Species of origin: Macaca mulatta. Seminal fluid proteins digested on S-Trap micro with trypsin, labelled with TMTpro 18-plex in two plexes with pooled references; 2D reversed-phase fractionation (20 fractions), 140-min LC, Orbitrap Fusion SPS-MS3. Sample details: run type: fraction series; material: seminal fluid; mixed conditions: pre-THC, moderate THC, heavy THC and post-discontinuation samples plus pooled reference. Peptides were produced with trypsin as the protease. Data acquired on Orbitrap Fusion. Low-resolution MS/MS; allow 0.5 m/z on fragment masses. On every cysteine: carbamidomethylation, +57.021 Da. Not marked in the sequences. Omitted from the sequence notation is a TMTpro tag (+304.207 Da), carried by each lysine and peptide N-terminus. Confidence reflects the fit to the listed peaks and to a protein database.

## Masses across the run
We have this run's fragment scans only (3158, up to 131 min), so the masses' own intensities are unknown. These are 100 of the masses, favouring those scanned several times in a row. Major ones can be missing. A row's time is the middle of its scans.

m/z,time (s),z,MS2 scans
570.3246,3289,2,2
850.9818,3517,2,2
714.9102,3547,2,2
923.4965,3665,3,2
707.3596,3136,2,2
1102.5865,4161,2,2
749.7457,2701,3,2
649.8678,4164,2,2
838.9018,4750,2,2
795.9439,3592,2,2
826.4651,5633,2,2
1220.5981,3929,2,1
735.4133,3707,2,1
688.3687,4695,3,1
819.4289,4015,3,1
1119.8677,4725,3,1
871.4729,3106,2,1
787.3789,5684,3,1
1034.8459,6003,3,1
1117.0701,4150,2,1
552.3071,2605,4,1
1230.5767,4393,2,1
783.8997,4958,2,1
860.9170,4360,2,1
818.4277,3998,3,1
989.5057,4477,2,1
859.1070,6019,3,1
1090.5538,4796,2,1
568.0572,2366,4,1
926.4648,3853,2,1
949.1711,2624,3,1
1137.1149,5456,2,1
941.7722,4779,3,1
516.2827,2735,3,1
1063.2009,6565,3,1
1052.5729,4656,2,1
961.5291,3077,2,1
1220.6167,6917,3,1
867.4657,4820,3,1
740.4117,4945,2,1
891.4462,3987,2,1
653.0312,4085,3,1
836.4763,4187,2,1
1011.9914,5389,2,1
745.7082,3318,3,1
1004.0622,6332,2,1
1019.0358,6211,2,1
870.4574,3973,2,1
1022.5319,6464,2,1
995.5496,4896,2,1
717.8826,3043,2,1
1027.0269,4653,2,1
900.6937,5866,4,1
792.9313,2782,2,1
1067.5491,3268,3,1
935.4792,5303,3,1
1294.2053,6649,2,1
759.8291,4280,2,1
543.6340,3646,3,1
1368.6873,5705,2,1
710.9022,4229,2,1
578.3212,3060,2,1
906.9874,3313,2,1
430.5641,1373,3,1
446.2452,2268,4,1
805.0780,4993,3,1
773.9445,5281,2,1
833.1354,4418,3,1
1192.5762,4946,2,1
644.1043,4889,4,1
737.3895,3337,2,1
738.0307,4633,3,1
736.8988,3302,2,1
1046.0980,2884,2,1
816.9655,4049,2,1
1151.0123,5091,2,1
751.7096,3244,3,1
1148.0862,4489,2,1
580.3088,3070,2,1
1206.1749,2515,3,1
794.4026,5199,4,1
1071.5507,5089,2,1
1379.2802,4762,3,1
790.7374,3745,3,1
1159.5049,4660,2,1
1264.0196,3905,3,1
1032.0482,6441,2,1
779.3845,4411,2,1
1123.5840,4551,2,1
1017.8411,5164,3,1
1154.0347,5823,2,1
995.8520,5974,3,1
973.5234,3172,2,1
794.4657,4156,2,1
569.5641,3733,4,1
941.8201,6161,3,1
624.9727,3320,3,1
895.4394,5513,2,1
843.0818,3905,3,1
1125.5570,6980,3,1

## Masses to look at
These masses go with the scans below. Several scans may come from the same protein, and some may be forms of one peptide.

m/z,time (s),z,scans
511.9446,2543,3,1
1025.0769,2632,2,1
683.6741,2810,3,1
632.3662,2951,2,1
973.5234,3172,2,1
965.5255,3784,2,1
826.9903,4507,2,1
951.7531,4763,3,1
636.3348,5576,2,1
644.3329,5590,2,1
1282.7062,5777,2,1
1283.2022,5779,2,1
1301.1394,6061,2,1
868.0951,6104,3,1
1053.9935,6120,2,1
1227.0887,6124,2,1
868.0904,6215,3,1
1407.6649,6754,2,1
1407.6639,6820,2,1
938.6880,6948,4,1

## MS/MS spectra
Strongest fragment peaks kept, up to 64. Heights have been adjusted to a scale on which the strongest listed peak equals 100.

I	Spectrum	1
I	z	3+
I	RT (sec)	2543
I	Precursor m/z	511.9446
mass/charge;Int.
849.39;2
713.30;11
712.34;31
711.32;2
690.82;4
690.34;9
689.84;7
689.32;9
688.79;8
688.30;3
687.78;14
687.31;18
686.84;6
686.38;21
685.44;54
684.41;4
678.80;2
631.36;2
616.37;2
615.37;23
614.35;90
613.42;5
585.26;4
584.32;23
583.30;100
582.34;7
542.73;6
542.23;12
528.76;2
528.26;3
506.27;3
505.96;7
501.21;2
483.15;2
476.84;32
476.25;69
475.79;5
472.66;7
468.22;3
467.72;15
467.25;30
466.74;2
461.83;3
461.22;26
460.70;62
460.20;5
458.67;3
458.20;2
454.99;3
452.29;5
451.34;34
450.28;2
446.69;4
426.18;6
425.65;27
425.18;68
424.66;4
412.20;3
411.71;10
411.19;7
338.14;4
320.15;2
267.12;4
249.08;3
Ranked matches:
#1 YDEHAYK (confidence 99%)
From: Gamma-butyrobetaine dioxygenase (BBOX1, F6YUX3)
Fragment ions: 411.71 y4++ | 425.18 b4++ | 451.34 y1 | 452.29 y1 M+1 | 460.70 b5++ | 467.72 y5-NH3++ or y5-H2O++ | 476.25 y5++ | 542.23 b6++ | 583.30 b2 | 584.32 b2 M+1 | 614.35 y2 | 615.37 y2 M+1 | 684.41 a3 | 685.44 y3 | 686.38 y3 M+1 | 712.34 b3 | 713.30 b3 M+1 | 849.39 b4

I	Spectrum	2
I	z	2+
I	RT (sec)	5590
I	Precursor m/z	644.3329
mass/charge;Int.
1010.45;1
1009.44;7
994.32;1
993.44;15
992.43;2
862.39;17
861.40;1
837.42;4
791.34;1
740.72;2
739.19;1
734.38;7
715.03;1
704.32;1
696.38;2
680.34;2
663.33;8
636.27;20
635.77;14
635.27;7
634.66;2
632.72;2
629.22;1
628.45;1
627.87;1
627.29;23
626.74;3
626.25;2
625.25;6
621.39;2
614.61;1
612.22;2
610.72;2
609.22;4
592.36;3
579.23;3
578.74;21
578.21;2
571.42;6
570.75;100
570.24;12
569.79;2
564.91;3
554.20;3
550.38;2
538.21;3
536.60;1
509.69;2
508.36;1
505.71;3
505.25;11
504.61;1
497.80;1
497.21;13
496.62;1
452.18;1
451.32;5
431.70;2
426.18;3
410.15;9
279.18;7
Ranked matches:
#1 GTEAAGAM(+15.99)FL (confidence 99%)
From: Alpha-1-antitrypsin (SERPINA1, F6U0C8)
Fragment ions: 279.18 y2 | 426.18 y3 | 497.21 y4 | 554.20 y5 | 592.36 b3 | 625.25 y6 | 626.25 y6 M+1 | 636.27 prec-NH3++ | 663.33 b4 | 734.38 b5 | 862.39 b7 | 1009.44 b8 | 1010.45 b8 M+1

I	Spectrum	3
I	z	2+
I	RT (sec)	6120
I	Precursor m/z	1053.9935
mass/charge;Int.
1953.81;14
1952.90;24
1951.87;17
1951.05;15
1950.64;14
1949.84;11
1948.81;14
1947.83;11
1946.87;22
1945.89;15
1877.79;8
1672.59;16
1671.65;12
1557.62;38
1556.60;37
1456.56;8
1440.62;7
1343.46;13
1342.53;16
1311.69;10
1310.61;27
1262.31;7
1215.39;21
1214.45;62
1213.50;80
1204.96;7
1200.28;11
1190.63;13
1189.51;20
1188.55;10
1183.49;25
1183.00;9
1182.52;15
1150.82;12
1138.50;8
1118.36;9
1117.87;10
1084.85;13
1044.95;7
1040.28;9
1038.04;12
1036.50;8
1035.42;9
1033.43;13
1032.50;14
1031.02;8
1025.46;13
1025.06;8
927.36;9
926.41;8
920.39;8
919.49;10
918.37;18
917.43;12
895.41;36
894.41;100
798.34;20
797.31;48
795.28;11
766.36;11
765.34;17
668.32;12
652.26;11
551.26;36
Ranked matches:
#1 MDTLEPFGDEFSGMAR (confidence 99%)
From: Semaphorin-6A (EGK_16770, G7MVK9)
Fragment ions: 551.26 b2 | 652.26 b3 | 668.32 y6 | 765.34 b4 | 766.36 b4 M+1 | 797.31 y7 | 798.34 y7 M+1 | 894.41 b5 | 895.41 b5 M+1 | 1044.95 prec-H2O++ | 1138.50 b7 | 1213.50 y11 | 1214.45 y11 M+1 | 1310.61 b9 | 1311.69 b9 M+1 | 1342.53 y12 | 1343.46 y12 M+1 | 1556.60 y14 | 1557.62 y14 M+1 | 1671.65 y15

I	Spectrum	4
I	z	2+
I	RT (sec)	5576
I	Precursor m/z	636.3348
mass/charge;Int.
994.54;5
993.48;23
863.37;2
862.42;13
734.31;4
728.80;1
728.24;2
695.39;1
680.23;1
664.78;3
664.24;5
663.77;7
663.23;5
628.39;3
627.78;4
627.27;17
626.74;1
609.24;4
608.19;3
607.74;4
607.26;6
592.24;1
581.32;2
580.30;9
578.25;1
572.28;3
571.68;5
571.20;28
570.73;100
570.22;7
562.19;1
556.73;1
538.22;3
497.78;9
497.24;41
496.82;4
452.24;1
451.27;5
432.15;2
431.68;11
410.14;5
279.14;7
Against scan 2, the neutral mass is about 16.00 Da lighter. Recurring here: scan 2's b3, b4, b5, b7 and y2. Moved by the same mass: scan 2's b8 to 993.48, y3 to 410.14, y5 to 538.22, y6 to 609.24.
Ranked matches:
#1 GTEAAGAMFL (confidence 99%)
From: Alpha-1-antitrypsin (SERPINA1, F6U0C8)
Fragment ions: 279.14 y2 | 410.14 y3 | 538.22 y5 | 592.24 b3 | 609.24 y6 | 627.27 prec-H2O++ | 663.23 b4 | 734.31 b5 | 862.42 b7 | 863.37 b7 M+1 | 993.48 b8 | 994.54 b8 M+1

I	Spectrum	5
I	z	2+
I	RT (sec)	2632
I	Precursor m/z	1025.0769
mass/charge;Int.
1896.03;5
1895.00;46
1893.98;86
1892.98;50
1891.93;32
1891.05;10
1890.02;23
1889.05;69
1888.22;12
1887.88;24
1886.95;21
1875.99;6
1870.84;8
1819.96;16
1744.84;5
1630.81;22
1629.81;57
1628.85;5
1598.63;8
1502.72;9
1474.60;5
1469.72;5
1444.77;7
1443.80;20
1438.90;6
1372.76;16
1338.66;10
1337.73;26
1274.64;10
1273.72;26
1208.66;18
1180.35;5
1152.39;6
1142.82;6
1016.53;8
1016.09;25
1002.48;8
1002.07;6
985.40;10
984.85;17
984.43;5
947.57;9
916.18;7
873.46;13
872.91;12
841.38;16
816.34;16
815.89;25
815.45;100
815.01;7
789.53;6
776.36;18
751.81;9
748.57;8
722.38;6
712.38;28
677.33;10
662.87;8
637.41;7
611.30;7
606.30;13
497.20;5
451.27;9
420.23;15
Ranked matches:
#1 DGEAVKETCK (confidence 99%)
From: Defensin beta 118 (DEFB118, Q95LI0)
Fragment ions: 420.23 b1 | 451.27 y1 | 606.30 b3 | 611.30 y2 | 637.41 y5++ | 677.33 b4 | 712.38 y3 | 722.38 y7++ | 776.36 b5 | 815.45 y9++ | 841.38 y4 | 1016.09 prec-H2O++ | 1208.66 b6 | 1273.72 y5 | 1274.64 y5 M+1 | 1337.73 b7 | 1338.66 b7 M+1 | 1372.76 y6 | 1438.90 b8 | 1443.80 y7 | 1444.77 y7 M+1 | 1629.81 y9 | 1630.81 y9 M+1

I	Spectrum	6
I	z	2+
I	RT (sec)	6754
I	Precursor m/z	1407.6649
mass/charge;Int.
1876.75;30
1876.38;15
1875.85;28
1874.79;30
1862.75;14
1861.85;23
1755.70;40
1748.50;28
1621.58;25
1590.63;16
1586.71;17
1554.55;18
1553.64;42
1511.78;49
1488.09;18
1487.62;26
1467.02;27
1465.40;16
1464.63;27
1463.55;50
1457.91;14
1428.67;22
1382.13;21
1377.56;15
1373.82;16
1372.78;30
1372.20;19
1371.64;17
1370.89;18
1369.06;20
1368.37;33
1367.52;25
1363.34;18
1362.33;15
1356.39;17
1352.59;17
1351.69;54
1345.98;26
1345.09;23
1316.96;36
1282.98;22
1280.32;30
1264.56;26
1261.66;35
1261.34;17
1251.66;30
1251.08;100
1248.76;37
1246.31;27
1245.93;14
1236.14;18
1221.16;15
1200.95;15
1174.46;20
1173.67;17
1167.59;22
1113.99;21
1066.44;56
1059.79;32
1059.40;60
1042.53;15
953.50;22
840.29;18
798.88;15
Ranked matches:
#1 EYNELLTAISDSDYYTDDINR (confidence 90%)
From: Exostosin-2 (EXT2, A0A5F8AQY0)
Fragment ions: 840.29 b4 | 953.50 b5 | 1059.40 y8 | 1066.44 b6 | 1167.59 b7 | 1174.46 y9 | 1261.66 y10 | 1351.69 b9 | 1352.59 b9 M+1 | 1463.55 y12 | 1464.63 y12 M+1 | 1553.64 b11 | 1554.55 b11 M+1 | 1748.50 y15 | 1755.70 b13 | 1861.85 y16 | 1862.75 y16 M+1

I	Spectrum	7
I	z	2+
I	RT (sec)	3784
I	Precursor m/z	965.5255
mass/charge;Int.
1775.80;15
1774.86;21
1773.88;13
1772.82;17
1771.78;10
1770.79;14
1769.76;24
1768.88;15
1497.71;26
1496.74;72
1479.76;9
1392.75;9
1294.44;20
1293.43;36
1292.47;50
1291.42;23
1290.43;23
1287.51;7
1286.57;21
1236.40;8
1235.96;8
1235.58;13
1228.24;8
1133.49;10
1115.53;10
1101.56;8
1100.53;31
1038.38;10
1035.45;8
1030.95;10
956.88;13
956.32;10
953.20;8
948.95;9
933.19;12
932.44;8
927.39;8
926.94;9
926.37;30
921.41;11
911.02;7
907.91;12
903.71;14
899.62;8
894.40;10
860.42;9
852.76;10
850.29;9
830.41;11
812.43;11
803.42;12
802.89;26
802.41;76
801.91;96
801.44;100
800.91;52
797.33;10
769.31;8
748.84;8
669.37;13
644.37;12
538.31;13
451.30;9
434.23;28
Ranked matches:
#1 EPISVSSEQMSK (confidence 99%)
From: Carbonic anhydrase (EGK_19091, G7MZP3)
Fragment ions: 434.23 b1 | 451.30 y1 | 538.31 y2 | 644.37 b3 | 669.37 y3 | 748.84 y11++ | 797.33 y4 | 812.43 b5-H2O | 830.41 b5 | 899.62 b6-H2O | 926.37 y5 | 956.32 prec-H2O++ | 1100.53 y7 | 1101.56 y7 M+1 | 1115.53 b8-H2O | 1133.49 b8 | 1286.57 y9 | 1287.51 y9 M+1 | 1392.75 b10 | 1479.76 b11 or y11-NH3 | 1496.74 y11 | 1497.71 y11 M+1

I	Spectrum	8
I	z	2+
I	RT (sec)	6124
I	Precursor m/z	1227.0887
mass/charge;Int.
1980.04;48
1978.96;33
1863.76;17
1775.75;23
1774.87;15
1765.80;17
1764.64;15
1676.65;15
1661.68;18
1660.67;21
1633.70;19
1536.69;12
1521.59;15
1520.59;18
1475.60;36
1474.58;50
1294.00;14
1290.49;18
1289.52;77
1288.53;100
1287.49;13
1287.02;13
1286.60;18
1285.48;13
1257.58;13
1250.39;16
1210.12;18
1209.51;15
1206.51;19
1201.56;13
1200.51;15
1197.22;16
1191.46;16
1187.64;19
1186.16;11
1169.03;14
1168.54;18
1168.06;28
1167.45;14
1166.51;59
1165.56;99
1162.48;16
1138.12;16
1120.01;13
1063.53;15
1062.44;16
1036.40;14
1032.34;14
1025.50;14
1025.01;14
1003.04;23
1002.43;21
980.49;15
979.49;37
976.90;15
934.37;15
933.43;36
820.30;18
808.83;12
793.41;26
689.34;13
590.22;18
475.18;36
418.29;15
Ranked matches:
#1 LNFNGEGEPEELMVDNWR (confidence 99%)
From: Carbonic anhydrase (EGK_19091, G7MZP3)
Fragment ions: 418.29 b1 | 475.18 y3 | 590.22 y4 | 689.34 y5 | 793.41 b4 | 820.30 y6 | 933.43 y7 | 934.37 y7 M+1 | 979.49 b6 | 980.49 b6 M+1 | 1036.40 b7 | 1062.44 y8 | 1165.56 b8 | 1166.51 b8 M+1 | 1191.46 y9 | 1288.53 y10 | 1289.52 y10 M+1 | 1474.58 y12 | 1475.60 y12 M+1 | 1520.59 b11 | 1521.59 b11 M+1 | 1633.70 b12 | 1660.67 y14 | 1661.68 y14 M+1 | 1774.87 y15 | 1863.76 b14 | 1978.96 b15 | 1980.04 b15 M+1

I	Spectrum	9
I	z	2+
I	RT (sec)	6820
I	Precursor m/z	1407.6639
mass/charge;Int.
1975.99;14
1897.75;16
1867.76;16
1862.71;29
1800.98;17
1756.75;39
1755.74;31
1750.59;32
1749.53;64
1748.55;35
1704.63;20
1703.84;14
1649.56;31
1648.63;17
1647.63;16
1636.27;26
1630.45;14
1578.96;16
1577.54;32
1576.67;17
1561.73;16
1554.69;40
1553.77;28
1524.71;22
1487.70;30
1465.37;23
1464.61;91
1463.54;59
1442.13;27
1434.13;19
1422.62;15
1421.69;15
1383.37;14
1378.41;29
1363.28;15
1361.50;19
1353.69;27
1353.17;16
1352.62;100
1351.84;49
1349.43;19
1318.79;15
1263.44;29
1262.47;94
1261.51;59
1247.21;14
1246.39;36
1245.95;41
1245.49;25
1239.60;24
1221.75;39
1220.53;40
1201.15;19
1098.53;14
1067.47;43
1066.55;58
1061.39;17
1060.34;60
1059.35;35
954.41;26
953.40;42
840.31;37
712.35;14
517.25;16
The same precursor as scan 6. Shared peaks include that scan's b6, b9, b11, b13, y8, y10, y12 and y15.
Ranked matches:
#1 EYNELLTAISDSDYYTDDINR (confidence 90%)
From: Exostosin-2 (EXT2, A0A5F8AQY0)
Fragment ions: 517.25 y4 | 840.31 b4 | 953.40 b5 | 954.41 b5 M+1 | 1059.35 y8 | 1066.55 b6 | 1067.47 b6 M+1 | 1220.53 b8-H2O | 1261.51 y10 | 1351.84 b9 | 1421.69 b10-NH3 | 1422.62 b10-NH3 M+1 | 1463.54 y12 | 1553.77 b11 | 1576.67 y13 | 1647.63 y14 | 1648.63 y14 M+1 | 1748.55 y15 | 1755.74 b13 | 1756.75 b13 M+1

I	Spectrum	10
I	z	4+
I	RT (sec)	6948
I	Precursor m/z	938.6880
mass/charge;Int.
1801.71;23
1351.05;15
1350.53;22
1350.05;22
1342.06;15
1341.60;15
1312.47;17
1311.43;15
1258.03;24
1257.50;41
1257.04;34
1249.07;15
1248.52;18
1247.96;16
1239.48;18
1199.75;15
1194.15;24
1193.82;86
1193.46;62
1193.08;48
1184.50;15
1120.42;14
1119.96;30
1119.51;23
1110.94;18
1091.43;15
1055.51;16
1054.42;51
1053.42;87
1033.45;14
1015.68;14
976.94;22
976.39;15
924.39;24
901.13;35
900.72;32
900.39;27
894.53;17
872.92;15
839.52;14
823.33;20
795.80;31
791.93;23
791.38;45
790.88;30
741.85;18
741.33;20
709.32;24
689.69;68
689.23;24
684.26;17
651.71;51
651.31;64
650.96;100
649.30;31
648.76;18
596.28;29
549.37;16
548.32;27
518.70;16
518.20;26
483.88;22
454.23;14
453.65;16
Ranked matches:
#1 MCINTEWGAFGDDGSLEDIRTEFDREIDR (confidence 90%)
From: hexokinase (EGK_19775, G7N2A3)
Fragment ions: 596.28 b2 | 650.96 y16+++ | 689.69 y17+++ | 709.32 b3 | 795.80 y20+++ | 823.33 b4 | 900.72 y23+++ | 924.39 b5 | 976.39 y16++ | 1033.45 y17++ | 1053.42 b6 | 1054.42 b6 M+1 | 1091.43 y18++ | 1119.96 y19++ | 1193.08 y20++ | 1199.75 b19-H2O++ | 1239.48 b7 | 1257.50 y22++ | 1350.05 y23++ | 1801.71 b13

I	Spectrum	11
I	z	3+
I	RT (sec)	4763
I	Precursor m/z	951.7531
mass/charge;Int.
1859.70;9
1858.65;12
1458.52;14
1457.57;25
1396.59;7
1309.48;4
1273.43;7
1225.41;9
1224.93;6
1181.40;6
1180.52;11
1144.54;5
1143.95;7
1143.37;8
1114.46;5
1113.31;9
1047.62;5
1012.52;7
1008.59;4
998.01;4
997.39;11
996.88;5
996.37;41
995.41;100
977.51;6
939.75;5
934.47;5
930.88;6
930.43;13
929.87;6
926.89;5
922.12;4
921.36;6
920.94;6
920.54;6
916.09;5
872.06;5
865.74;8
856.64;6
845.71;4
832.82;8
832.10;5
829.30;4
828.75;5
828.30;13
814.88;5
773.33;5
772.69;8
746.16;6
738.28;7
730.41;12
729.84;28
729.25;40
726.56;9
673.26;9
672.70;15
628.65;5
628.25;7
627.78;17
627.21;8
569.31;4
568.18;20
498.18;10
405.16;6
Ranked matches:
#1 GCGCCLTCALSEGQPCGIYTER (confidence 99%)
From: Insulin-like growth factor-binding protein 3 (IGFBP3, I0FH47)
Fragment ions: 405.16 y3 | 498.18 y8++ | 568.18 y4 | 569.31 y4 M+1 | 672.70 b9++ | 729.25 b10++ | 738.28 y6 | 772.69 b11++ | 828.30 b12-H2O++ | 865.74 b13++ | 920.94 b14-H2O++ | 929.87 b14++ | 995.41 y8 | 996.37 y8 M+1 | 1113.31 b7 | 1114.46 b7 M+1 | 1143.37 b18++ | 1180.52 y10 | 1181.40 y10 M+1 | 1225.41 b19++ | 1273.43 b8 | 1309.48 y11 | 1396.59 y12 | 1457.57 b10 | 1458.52 b10 M+1 | 1858.65 b14 | 1859.70 b14 M+1

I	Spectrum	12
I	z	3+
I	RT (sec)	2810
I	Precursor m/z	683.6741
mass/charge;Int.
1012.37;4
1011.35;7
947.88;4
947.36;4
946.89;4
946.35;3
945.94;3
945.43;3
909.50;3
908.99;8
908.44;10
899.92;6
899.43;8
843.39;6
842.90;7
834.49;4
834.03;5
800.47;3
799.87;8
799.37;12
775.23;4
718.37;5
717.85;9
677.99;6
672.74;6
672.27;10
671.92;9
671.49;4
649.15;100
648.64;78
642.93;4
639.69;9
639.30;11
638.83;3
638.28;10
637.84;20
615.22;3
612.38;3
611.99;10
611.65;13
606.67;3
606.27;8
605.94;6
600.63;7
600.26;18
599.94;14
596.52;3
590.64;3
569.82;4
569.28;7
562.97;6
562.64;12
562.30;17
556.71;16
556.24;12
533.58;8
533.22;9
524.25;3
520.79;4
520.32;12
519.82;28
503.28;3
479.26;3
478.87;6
Ranked matches:
#1 GKEDVHCYSMQS (confidence 99%)
From: Insulin-like growth factor-binding protein 3 (IGFBP3, I0FH47)
Fragment ions: 519.82 b4++ | 562.64 b9+++ | 615.22 y5 | 637.84 b6++ | 649.15 b11+++ | 717.85 b7++ | 775.23 y6 | 799.37 b8++ | 899.43 b10-H2O++ | 908.44 b10++ | 1011.35 y8 | 1012.37 y8 M+1

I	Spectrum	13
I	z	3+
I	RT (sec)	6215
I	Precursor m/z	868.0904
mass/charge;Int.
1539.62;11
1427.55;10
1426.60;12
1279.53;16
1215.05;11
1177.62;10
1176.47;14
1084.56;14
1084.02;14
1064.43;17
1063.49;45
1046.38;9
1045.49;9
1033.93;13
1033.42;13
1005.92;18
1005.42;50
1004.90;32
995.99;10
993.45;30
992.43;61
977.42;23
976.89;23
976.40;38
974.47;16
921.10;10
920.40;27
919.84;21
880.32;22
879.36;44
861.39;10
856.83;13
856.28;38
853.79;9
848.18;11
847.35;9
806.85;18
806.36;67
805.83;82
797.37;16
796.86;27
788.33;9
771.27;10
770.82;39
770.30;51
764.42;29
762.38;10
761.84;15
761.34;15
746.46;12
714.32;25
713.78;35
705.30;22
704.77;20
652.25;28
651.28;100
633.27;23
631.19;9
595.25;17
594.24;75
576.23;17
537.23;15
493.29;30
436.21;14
Ranked matches:
#1 STPDGTEN(+0.98)GDFLALDLGGTNFR (confidence 75%)
From: hexokinase (EGK_19775, G7N2A3), if the peptide is right
Fragment ions: 436.21 y3 | 493.29 b2 | 537.23 y4 | 576.23 y5-H2O | 594.24 y5 | 595.25 y5 M+1 | 633.27 y6-H2O | 651.28 y6 | 652.25 y6 M+1 | 704.77 b11-H2O++ | 705.30 b4 | 713.78 b11++ | 761.34 b12-H2O++ | 764.42 y7 | 770.30 b12++ | 796.86 b13-H2O++ or y15-H2O++ | 805.83 y15++ or b13++ | 861.39 y8-H2O or y16-H2O++ | 879.36 y8 | 880.32 y8 M+1 | 919.84 b15++ | 921.10 y17++ | 974.47 b7-H2O or y9-H2O | 976.40 b16++ | 992.43 y9 or b7 | 995.99 b17-H2O++ | 1005.42 b17++ | 1033.93 b18++ | 1045.49 y10-H2O | 1063.49 y10 | 1064.43 y10 M+1 | 1084.02 b19++ | 1176.47 y11 | 1177.62 y11 M+1 | 1215.05 b21++ | 1279.53 b10 | 1426.60 b11 | 1427.55 b11 M+1 | 1539.62 b12

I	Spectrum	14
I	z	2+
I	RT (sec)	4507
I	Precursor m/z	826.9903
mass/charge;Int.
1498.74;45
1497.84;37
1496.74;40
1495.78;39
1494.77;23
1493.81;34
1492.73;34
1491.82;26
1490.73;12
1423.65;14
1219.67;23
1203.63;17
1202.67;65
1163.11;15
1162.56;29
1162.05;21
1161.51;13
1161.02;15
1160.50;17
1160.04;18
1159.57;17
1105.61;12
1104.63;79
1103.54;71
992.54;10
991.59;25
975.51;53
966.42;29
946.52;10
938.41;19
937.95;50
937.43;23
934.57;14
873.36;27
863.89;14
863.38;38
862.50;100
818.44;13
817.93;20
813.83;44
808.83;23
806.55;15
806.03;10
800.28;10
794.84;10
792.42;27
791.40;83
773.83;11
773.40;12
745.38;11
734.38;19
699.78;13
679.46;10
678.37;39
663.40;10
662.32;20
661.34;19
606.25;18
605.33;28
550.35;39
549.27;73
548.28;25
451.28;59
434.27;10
Ranked matches:
#1 EDLEALQVK (confidence 99%)
From: Exostosin-2 (EXT2, A0A5F8AQY0)
Fragment ions: 434.27 b1 | 451.28 y1 | 549.27 b2 | 661.34 y3-NH3 | 662.32 b3 | 663.40 b3 M+1 | 678.37 y3 | 679.46 y3 M+1 | 773.40 b4-H2O | 791.40 y4 or b4 | 817.93 prec-H2O++ | 862.50 y5 | 863.38 y5 M+1 | 975.51 b6 | 991.59 y6 | 992.54 y6 M+1 | 1103.54 b7 | 1104.63 y7 | 1105.61 y7 M+1 | 1202.67 b8 | 1203.63 b8 M+1 | 1219.67 y8

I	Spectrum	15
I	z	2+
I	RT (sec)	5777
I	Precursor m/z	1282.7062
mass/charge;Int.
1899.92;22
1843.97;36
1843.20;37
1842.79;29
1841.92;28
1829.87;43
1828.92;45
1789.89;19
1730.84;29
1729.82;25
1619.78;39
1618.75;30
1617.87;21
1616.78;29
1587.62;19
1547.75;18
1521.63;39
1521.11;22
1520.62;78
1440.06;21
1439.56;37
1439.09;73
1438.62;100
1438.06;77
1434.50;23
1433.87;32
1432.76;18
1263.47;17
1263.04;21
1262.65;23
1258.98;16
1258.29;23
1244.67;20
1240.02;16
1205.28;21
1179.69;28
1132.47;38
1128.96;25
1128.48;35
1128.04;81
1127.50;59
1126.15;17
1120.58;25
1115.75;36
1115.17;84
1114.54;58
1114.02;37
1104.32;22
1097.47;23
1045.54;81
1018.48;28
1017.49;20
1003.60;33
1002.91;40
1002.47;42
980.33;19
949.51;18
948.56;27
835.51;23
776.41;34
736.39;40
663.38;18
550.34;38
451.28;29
Ranked matches:
#1 DIQDIQDENQLLVADVK (confidence 99%)
From: Syntaxin-11 (STX11, F6R0Q4)
Fragment ions: 451.28 y1 | 550.34 y2 | 736.39 y4 | 776.41 b4 | 835.51 y5 | 948.56 y6 | 949.51 y6 M+1 | 1017.49 b6 | 1114.54 b7-H2O | 1132.47 b7 | 1432.76 y10 | 1547.75 y11 | 1616.78 b11 | 1617.87 b11 M+1 | 1729.82 b12 | 1730.84 b12 M+1 | 1828.92 b13 | 1829.87 b13 M+1 | 1899.92 b14

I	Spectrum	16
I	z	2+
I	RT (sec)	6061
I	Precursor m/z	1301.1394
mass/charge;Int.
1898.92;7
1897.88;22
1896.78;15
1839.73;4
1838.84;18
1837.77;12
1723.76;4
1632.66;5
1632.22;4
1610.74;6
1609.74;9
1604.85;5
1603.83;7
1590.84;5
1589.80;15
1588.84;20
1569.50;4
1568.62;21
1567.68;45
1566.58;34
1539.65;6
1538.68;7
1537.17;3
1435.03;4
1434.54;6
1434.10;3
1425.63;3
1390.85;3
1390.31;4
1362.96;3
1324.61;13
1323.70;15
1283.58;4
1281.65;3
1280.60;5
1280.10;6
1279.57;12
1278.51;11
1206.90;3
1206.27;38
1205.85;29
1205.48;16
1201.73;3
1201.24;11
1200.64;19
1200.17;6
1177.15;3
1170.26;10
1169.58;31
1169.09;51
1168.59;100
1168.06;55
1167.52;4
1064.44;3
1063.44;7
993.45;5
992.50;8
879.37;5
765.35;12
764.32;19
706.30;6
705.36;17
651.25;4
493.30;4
Ranked matches:
#1 STPDGTENGDFLALDLGGTNFR (confidence 90%)
From: hexokinase (EGK_19775, G7N2A3)
Fragment ions: 493.30 b2 | 651.25 y6 | 705.36 b4 | 706.30 b4 M+1 | 764.32 y7 | 765.35 y7 M+1 | 879.37 y8 | 1063.44 y10 | 1064.44 y10 M+1 | 1278.51 b10 | 1323.70 y12 | 1324.61 y12 M+1 | 1425.63 b11 | 1538.68 b12 | 1539.65 b12 M+1 | 1609.74 y15 or b13 | 1837.77 b15 | 1896.78 y18 | 1897.88 y18 M+1

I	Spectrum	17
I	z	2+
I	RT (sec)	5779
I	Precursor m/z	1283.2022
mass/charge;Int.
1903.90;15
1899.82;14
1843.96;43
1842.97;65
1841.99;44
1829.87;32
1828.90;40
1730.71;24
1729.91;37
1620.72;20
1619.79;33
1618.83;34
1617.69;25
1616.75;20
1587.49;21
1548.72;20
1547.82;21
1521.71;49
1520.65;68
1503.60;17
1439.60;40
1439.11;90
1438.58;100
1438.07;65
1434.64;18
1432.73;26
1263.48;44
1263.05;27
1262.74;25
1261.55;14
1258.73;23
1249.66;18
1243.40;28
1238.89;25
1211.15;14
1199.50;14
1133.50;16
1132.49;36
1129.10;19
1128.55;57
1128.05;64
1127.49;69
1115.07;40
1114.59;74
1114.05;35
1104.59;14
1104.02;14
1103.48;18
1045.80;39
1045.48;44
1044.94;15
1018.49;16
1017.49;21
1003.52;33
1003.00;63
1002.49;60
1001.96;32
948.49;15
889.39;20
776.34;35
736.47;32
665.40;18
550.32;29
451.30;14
Ranked matches:
#1 DIQDIQDENQLLVADVK selected as M+1 (confidence 99%)
From: Syntaxin-11 (STX11, F6R0Q4)
Fragment ions: 451.30 y1 | 550.32 y2 | 665.40 y3 | 736.47 y4 | 776.34 b4 | 889.39 b5 | 948.49 y6 | 1017.49 b6 | 1018.49 b6 M+1 | 1114.59 b7-H2O | 1132.49 b7 | 1133.50 b7 M+1 | 1243.40 b8-H2O | 1261.55 b8 | 1432.73 y10 | 1503.60 b10 | 1547.82 y11 | 1548.72 y11 M+1 | 1616.75 b11 | 1617.69 b11 M+1 | 1729.91 b12 | 1730.71 b12 M+1 | 1828.90 b13 | 1829.87 b13 M+1 | 1899.82 b14 | 1903.90 y14

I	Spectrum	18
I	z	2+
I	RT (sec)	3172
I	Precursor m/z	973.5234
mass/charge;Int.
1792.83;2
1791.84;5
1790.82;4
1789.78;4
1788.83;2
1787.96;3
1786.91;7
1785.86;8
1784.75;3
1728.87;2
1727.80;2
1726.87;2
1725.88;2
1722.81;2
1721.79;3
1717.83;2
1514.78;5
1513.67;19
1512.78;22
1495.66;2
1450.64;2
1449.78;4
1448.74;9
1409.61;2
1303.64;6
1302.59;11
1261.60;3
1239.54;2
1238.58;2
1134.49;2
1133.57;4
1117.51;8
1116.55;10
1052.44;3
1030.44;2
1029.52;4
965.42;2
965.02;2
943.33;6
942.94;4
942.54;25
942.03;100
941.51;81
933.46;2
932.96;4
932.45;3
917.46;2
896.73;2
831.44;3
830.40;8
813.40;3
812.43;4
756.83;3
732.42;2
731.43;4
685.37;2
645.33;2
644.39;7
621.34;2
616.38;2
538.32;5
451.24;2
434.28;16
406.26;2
Against scan 7, the neutral mass is about 16.00 Da heavier. Recurring here: scan 7's b1, b3, b5, b8, y1 and y2. Shifted by that mass: scan 7's y3 to 685.37, y4 to 813.40, y7 to 1116.55, y9 to 1302.59, y11 to 1512.78.
Ranked matches:
#1 EPISVSSEQM(+15.99)SK (confidence 99%)
From: Carbonic anhydrase (EGK_19091, G7MZP3)
Fragment ions: 406.26 a1 | 434.28 b1 | 451.24 y1 | 538.32 y2 | 616.38 a3 | 644.39 b3 | 645.33 b3 M+1 | 685.37 y3 | 731.43 b4 | 732.42 b4 M+1 | 756.83 y11++ | 812.43 b5-H2O | 813.40 y4 | 830.40 b5 | 831.44 b5 M+1 | 917.46 b6 | 1029.52 y6 | 1030.44 y6 M+1 | 1116.55 y7 | 1117.51 y7 M+1 | 1133.57 b8 | 1134.49 b8 M+1 | 1261.60 b9 | 1302.59 y9 | 1303.64 y9 M+1 | 1495.66 b11 | 1512.78 y11 | 1513.67 y11 M+1

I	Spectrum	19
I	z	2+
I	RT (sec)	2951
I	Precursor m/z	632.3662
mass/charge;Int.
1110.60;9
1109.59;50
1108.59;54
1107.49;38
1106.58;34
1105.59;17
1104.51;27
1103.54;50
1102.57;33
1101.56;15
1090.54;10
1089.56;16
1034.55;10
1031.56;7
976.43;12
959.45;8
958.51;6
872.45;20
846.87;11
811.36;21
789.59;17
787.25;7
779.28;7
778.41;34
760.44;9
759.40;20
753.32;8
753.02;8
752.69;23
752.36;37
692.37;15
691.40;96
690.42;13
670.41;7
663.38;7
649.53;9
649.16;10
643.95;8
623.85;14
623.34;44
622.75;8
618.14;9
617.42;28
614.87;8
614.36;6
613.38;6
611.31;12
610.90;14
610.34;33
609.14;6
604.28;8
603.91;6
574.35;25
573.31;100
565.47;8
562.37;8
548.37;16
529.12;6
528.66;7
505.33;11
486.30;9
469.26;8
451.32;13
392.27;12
Ranked matches:
#1 SLGESPTLR (confidence 99%)
From: Semaphorin-6A (EGK_16770, G7MVK9)
Fragment ions: 392.27 b1 | 469.26 y4-NH3 | 486.30 y4 | 505.33 b2 | 562.37 b3 | 573.31 y5 | 574.35 y5 M+1 | 623.34 prec-H2O++ | 663.38 a4 | 691.40 b4 | 692.37 b4 M+1 | 759.40 y7 | 778.41 b5 | 779.28 b5 M+1 | 872.45 y8 | 958.51 b7-H2O | 959.45 b7-NH3 | 976.43 b7 | 1089.56 b8 | 1090.54 b8 M+1

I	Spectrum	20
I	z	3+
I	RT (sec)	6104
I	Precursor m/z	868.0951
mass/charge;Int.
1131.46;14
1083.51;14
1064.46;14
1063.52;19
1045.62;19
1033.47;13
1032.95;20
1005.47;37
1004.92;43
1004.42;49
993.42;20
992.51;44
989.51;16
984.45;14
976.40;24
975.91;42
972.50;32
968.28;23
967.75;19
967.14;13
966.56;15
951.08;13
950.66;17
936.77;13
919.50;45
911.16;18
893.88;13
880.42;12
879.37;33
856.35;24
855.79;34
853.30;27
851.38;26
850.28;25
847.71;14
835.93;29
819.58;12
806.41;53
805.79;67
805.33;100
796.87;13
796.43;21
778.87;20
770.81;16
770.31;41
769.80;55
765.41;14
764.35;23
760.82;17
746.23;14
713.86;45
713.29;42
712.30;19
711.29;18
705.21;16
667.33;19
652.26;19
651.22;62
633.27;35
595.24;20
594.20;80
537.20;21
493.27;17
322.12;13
Ranked matches:
#1 STPDGTENGDFLALDLGGTNFR selected as M+1 (confidence 70%)
#2 STPDGTENGDFLALDLGGTN(+0.98)FR (confidence 15%)
Deamidation and a 13C precursor both add about 1 Da.
From: hexokinase (EGK_19775, G7N2A3)
Fragment ions (best match): 322.12 y2 | 493.27 b2 | 537.20 y4 | 594.20 y5 | 595.24 y5 M+1 | 651.22 y6 | 652.26 y6 M+1 | 713.29 b11++ | 760.82 b12-H2O++ | 764.35 y7 | 765.41 y7 M+1 | 769.80 b12++ | 796.43 b13-H2O++ or y15-H2O++ | 805.33 y15++ or b13++ | 879.37 y8 | 880.42 y8 M+1 | 919.50 b15++ | 967.14 b16-H2O++ | 975.91 b16++ | 992.51 y9 | 993.42 y9 M+1 | 1004.42 b17++ | 1032.95 b18++ | 1063.52 y10 | 1064.46 y10 M+1 | 1083.51 b19++ | 1131.46 b20-H2O++

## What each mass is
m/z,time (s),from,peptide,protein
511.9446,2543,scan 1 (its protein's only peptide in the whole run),YDEHAYK,BBOX1 (rests on one peptide)
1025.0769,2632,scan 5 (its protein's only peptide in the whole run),DGEAVKETCK,DEFB118 (rests on one peptide)
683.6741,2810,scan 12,GKEDVHCYSMQS,IGFBP3
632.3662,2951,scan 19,SLGESPTLR,Semaphorin-6A (G7MVK9)
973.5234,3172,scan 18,EPISVSSEQM(+15.99)SK,Carbonic anhydrase (G7MZP3)
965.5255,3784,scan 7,EPISVSSEQMSK,Carbonic anhydrase (G7MZP3)
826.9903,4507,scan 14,EDLEALQVK,EXT2
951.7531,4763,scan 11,GCGCCLTCALSEGQPCGIYTER,IGFBP3
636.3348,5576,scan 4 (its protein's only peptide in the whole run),GTEAAGAMFL,SERPINA1 (rests on one peptide)
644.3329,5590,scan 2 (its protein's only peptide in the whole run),GTEAAGAM(+15.99)FL,SERPINA1 (rests on one peptide)
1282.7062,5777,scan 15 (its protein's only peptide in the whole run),DIQDIQDENQLLVADVK,STX11 (rests on one peptide)
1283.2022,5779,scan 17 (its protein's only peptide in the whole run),DIQDIQDENQLLVADVK selected as M+1,STX11 (rests on one peptide)
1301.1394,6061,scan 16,STPDGTENGDFLALDLGGTNFR,hexokinase (G7N2A3)
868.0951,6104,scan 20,STPDGTENGDFLALDLGGTNFR selected as M+1 (uncertain),hexokinase (G7N2A3)
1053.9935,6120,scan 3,MDTLEPFGDEFSGMAR,Semaphorin-6A (G7MVK9)
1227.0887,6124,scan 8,LNFNGEGEPEELMVDNWR,Carbonic anhydrase (G7MZP3)
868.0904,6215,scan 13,STPDGTEN(+0.98)GDFLALDLGGTNFR (uncertain),"hexokinase (G7N2A3), if the peptide is right"
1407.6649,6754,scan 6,EYNELLTAISDSDYYTDDINR,EXT2
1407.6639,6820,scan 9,EYNELLTAISDSDYYTDDINR,EXT2
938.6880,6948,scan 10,MCINTEWGAFGDDGSLEDIRTEFDREIDR,hexokinase (G7N2A3)

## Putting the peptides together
- Scans 3 and 19: 2 peptides of Semaphorin-6A (EGK_16770, G7MVK9). These scans cover residues 149-164 and 200-208 of its 1052 residues.
- Scans 6, 9 and 14: 2 peptides of Exostosin-2 (EXT2, A0A5F8AQY0). These scans cover residues 268-288 and 406-414 of its 857 residues.
- Scans 7, 8 and 18: 2 peptides of Carbonic anhydrase (EGK_19091, G7MZP3). These scans cover residues 202-213 and 217-234 of its 249 residues.
- Scans 10, 16 and 20: 2 peptides of hexokinase (EGK_19775, G7N2A3). These scans cover residues 290-318 and 553-574 of its 952 residues. Scan 13 may belong here too.
- Scans 11 and 12: 2 peptides of Insulin-like growth factor-binding protein 3 (IGFBP3, I0FH47). These scans cover residues 66-87 and 279-290 of its 291 residues.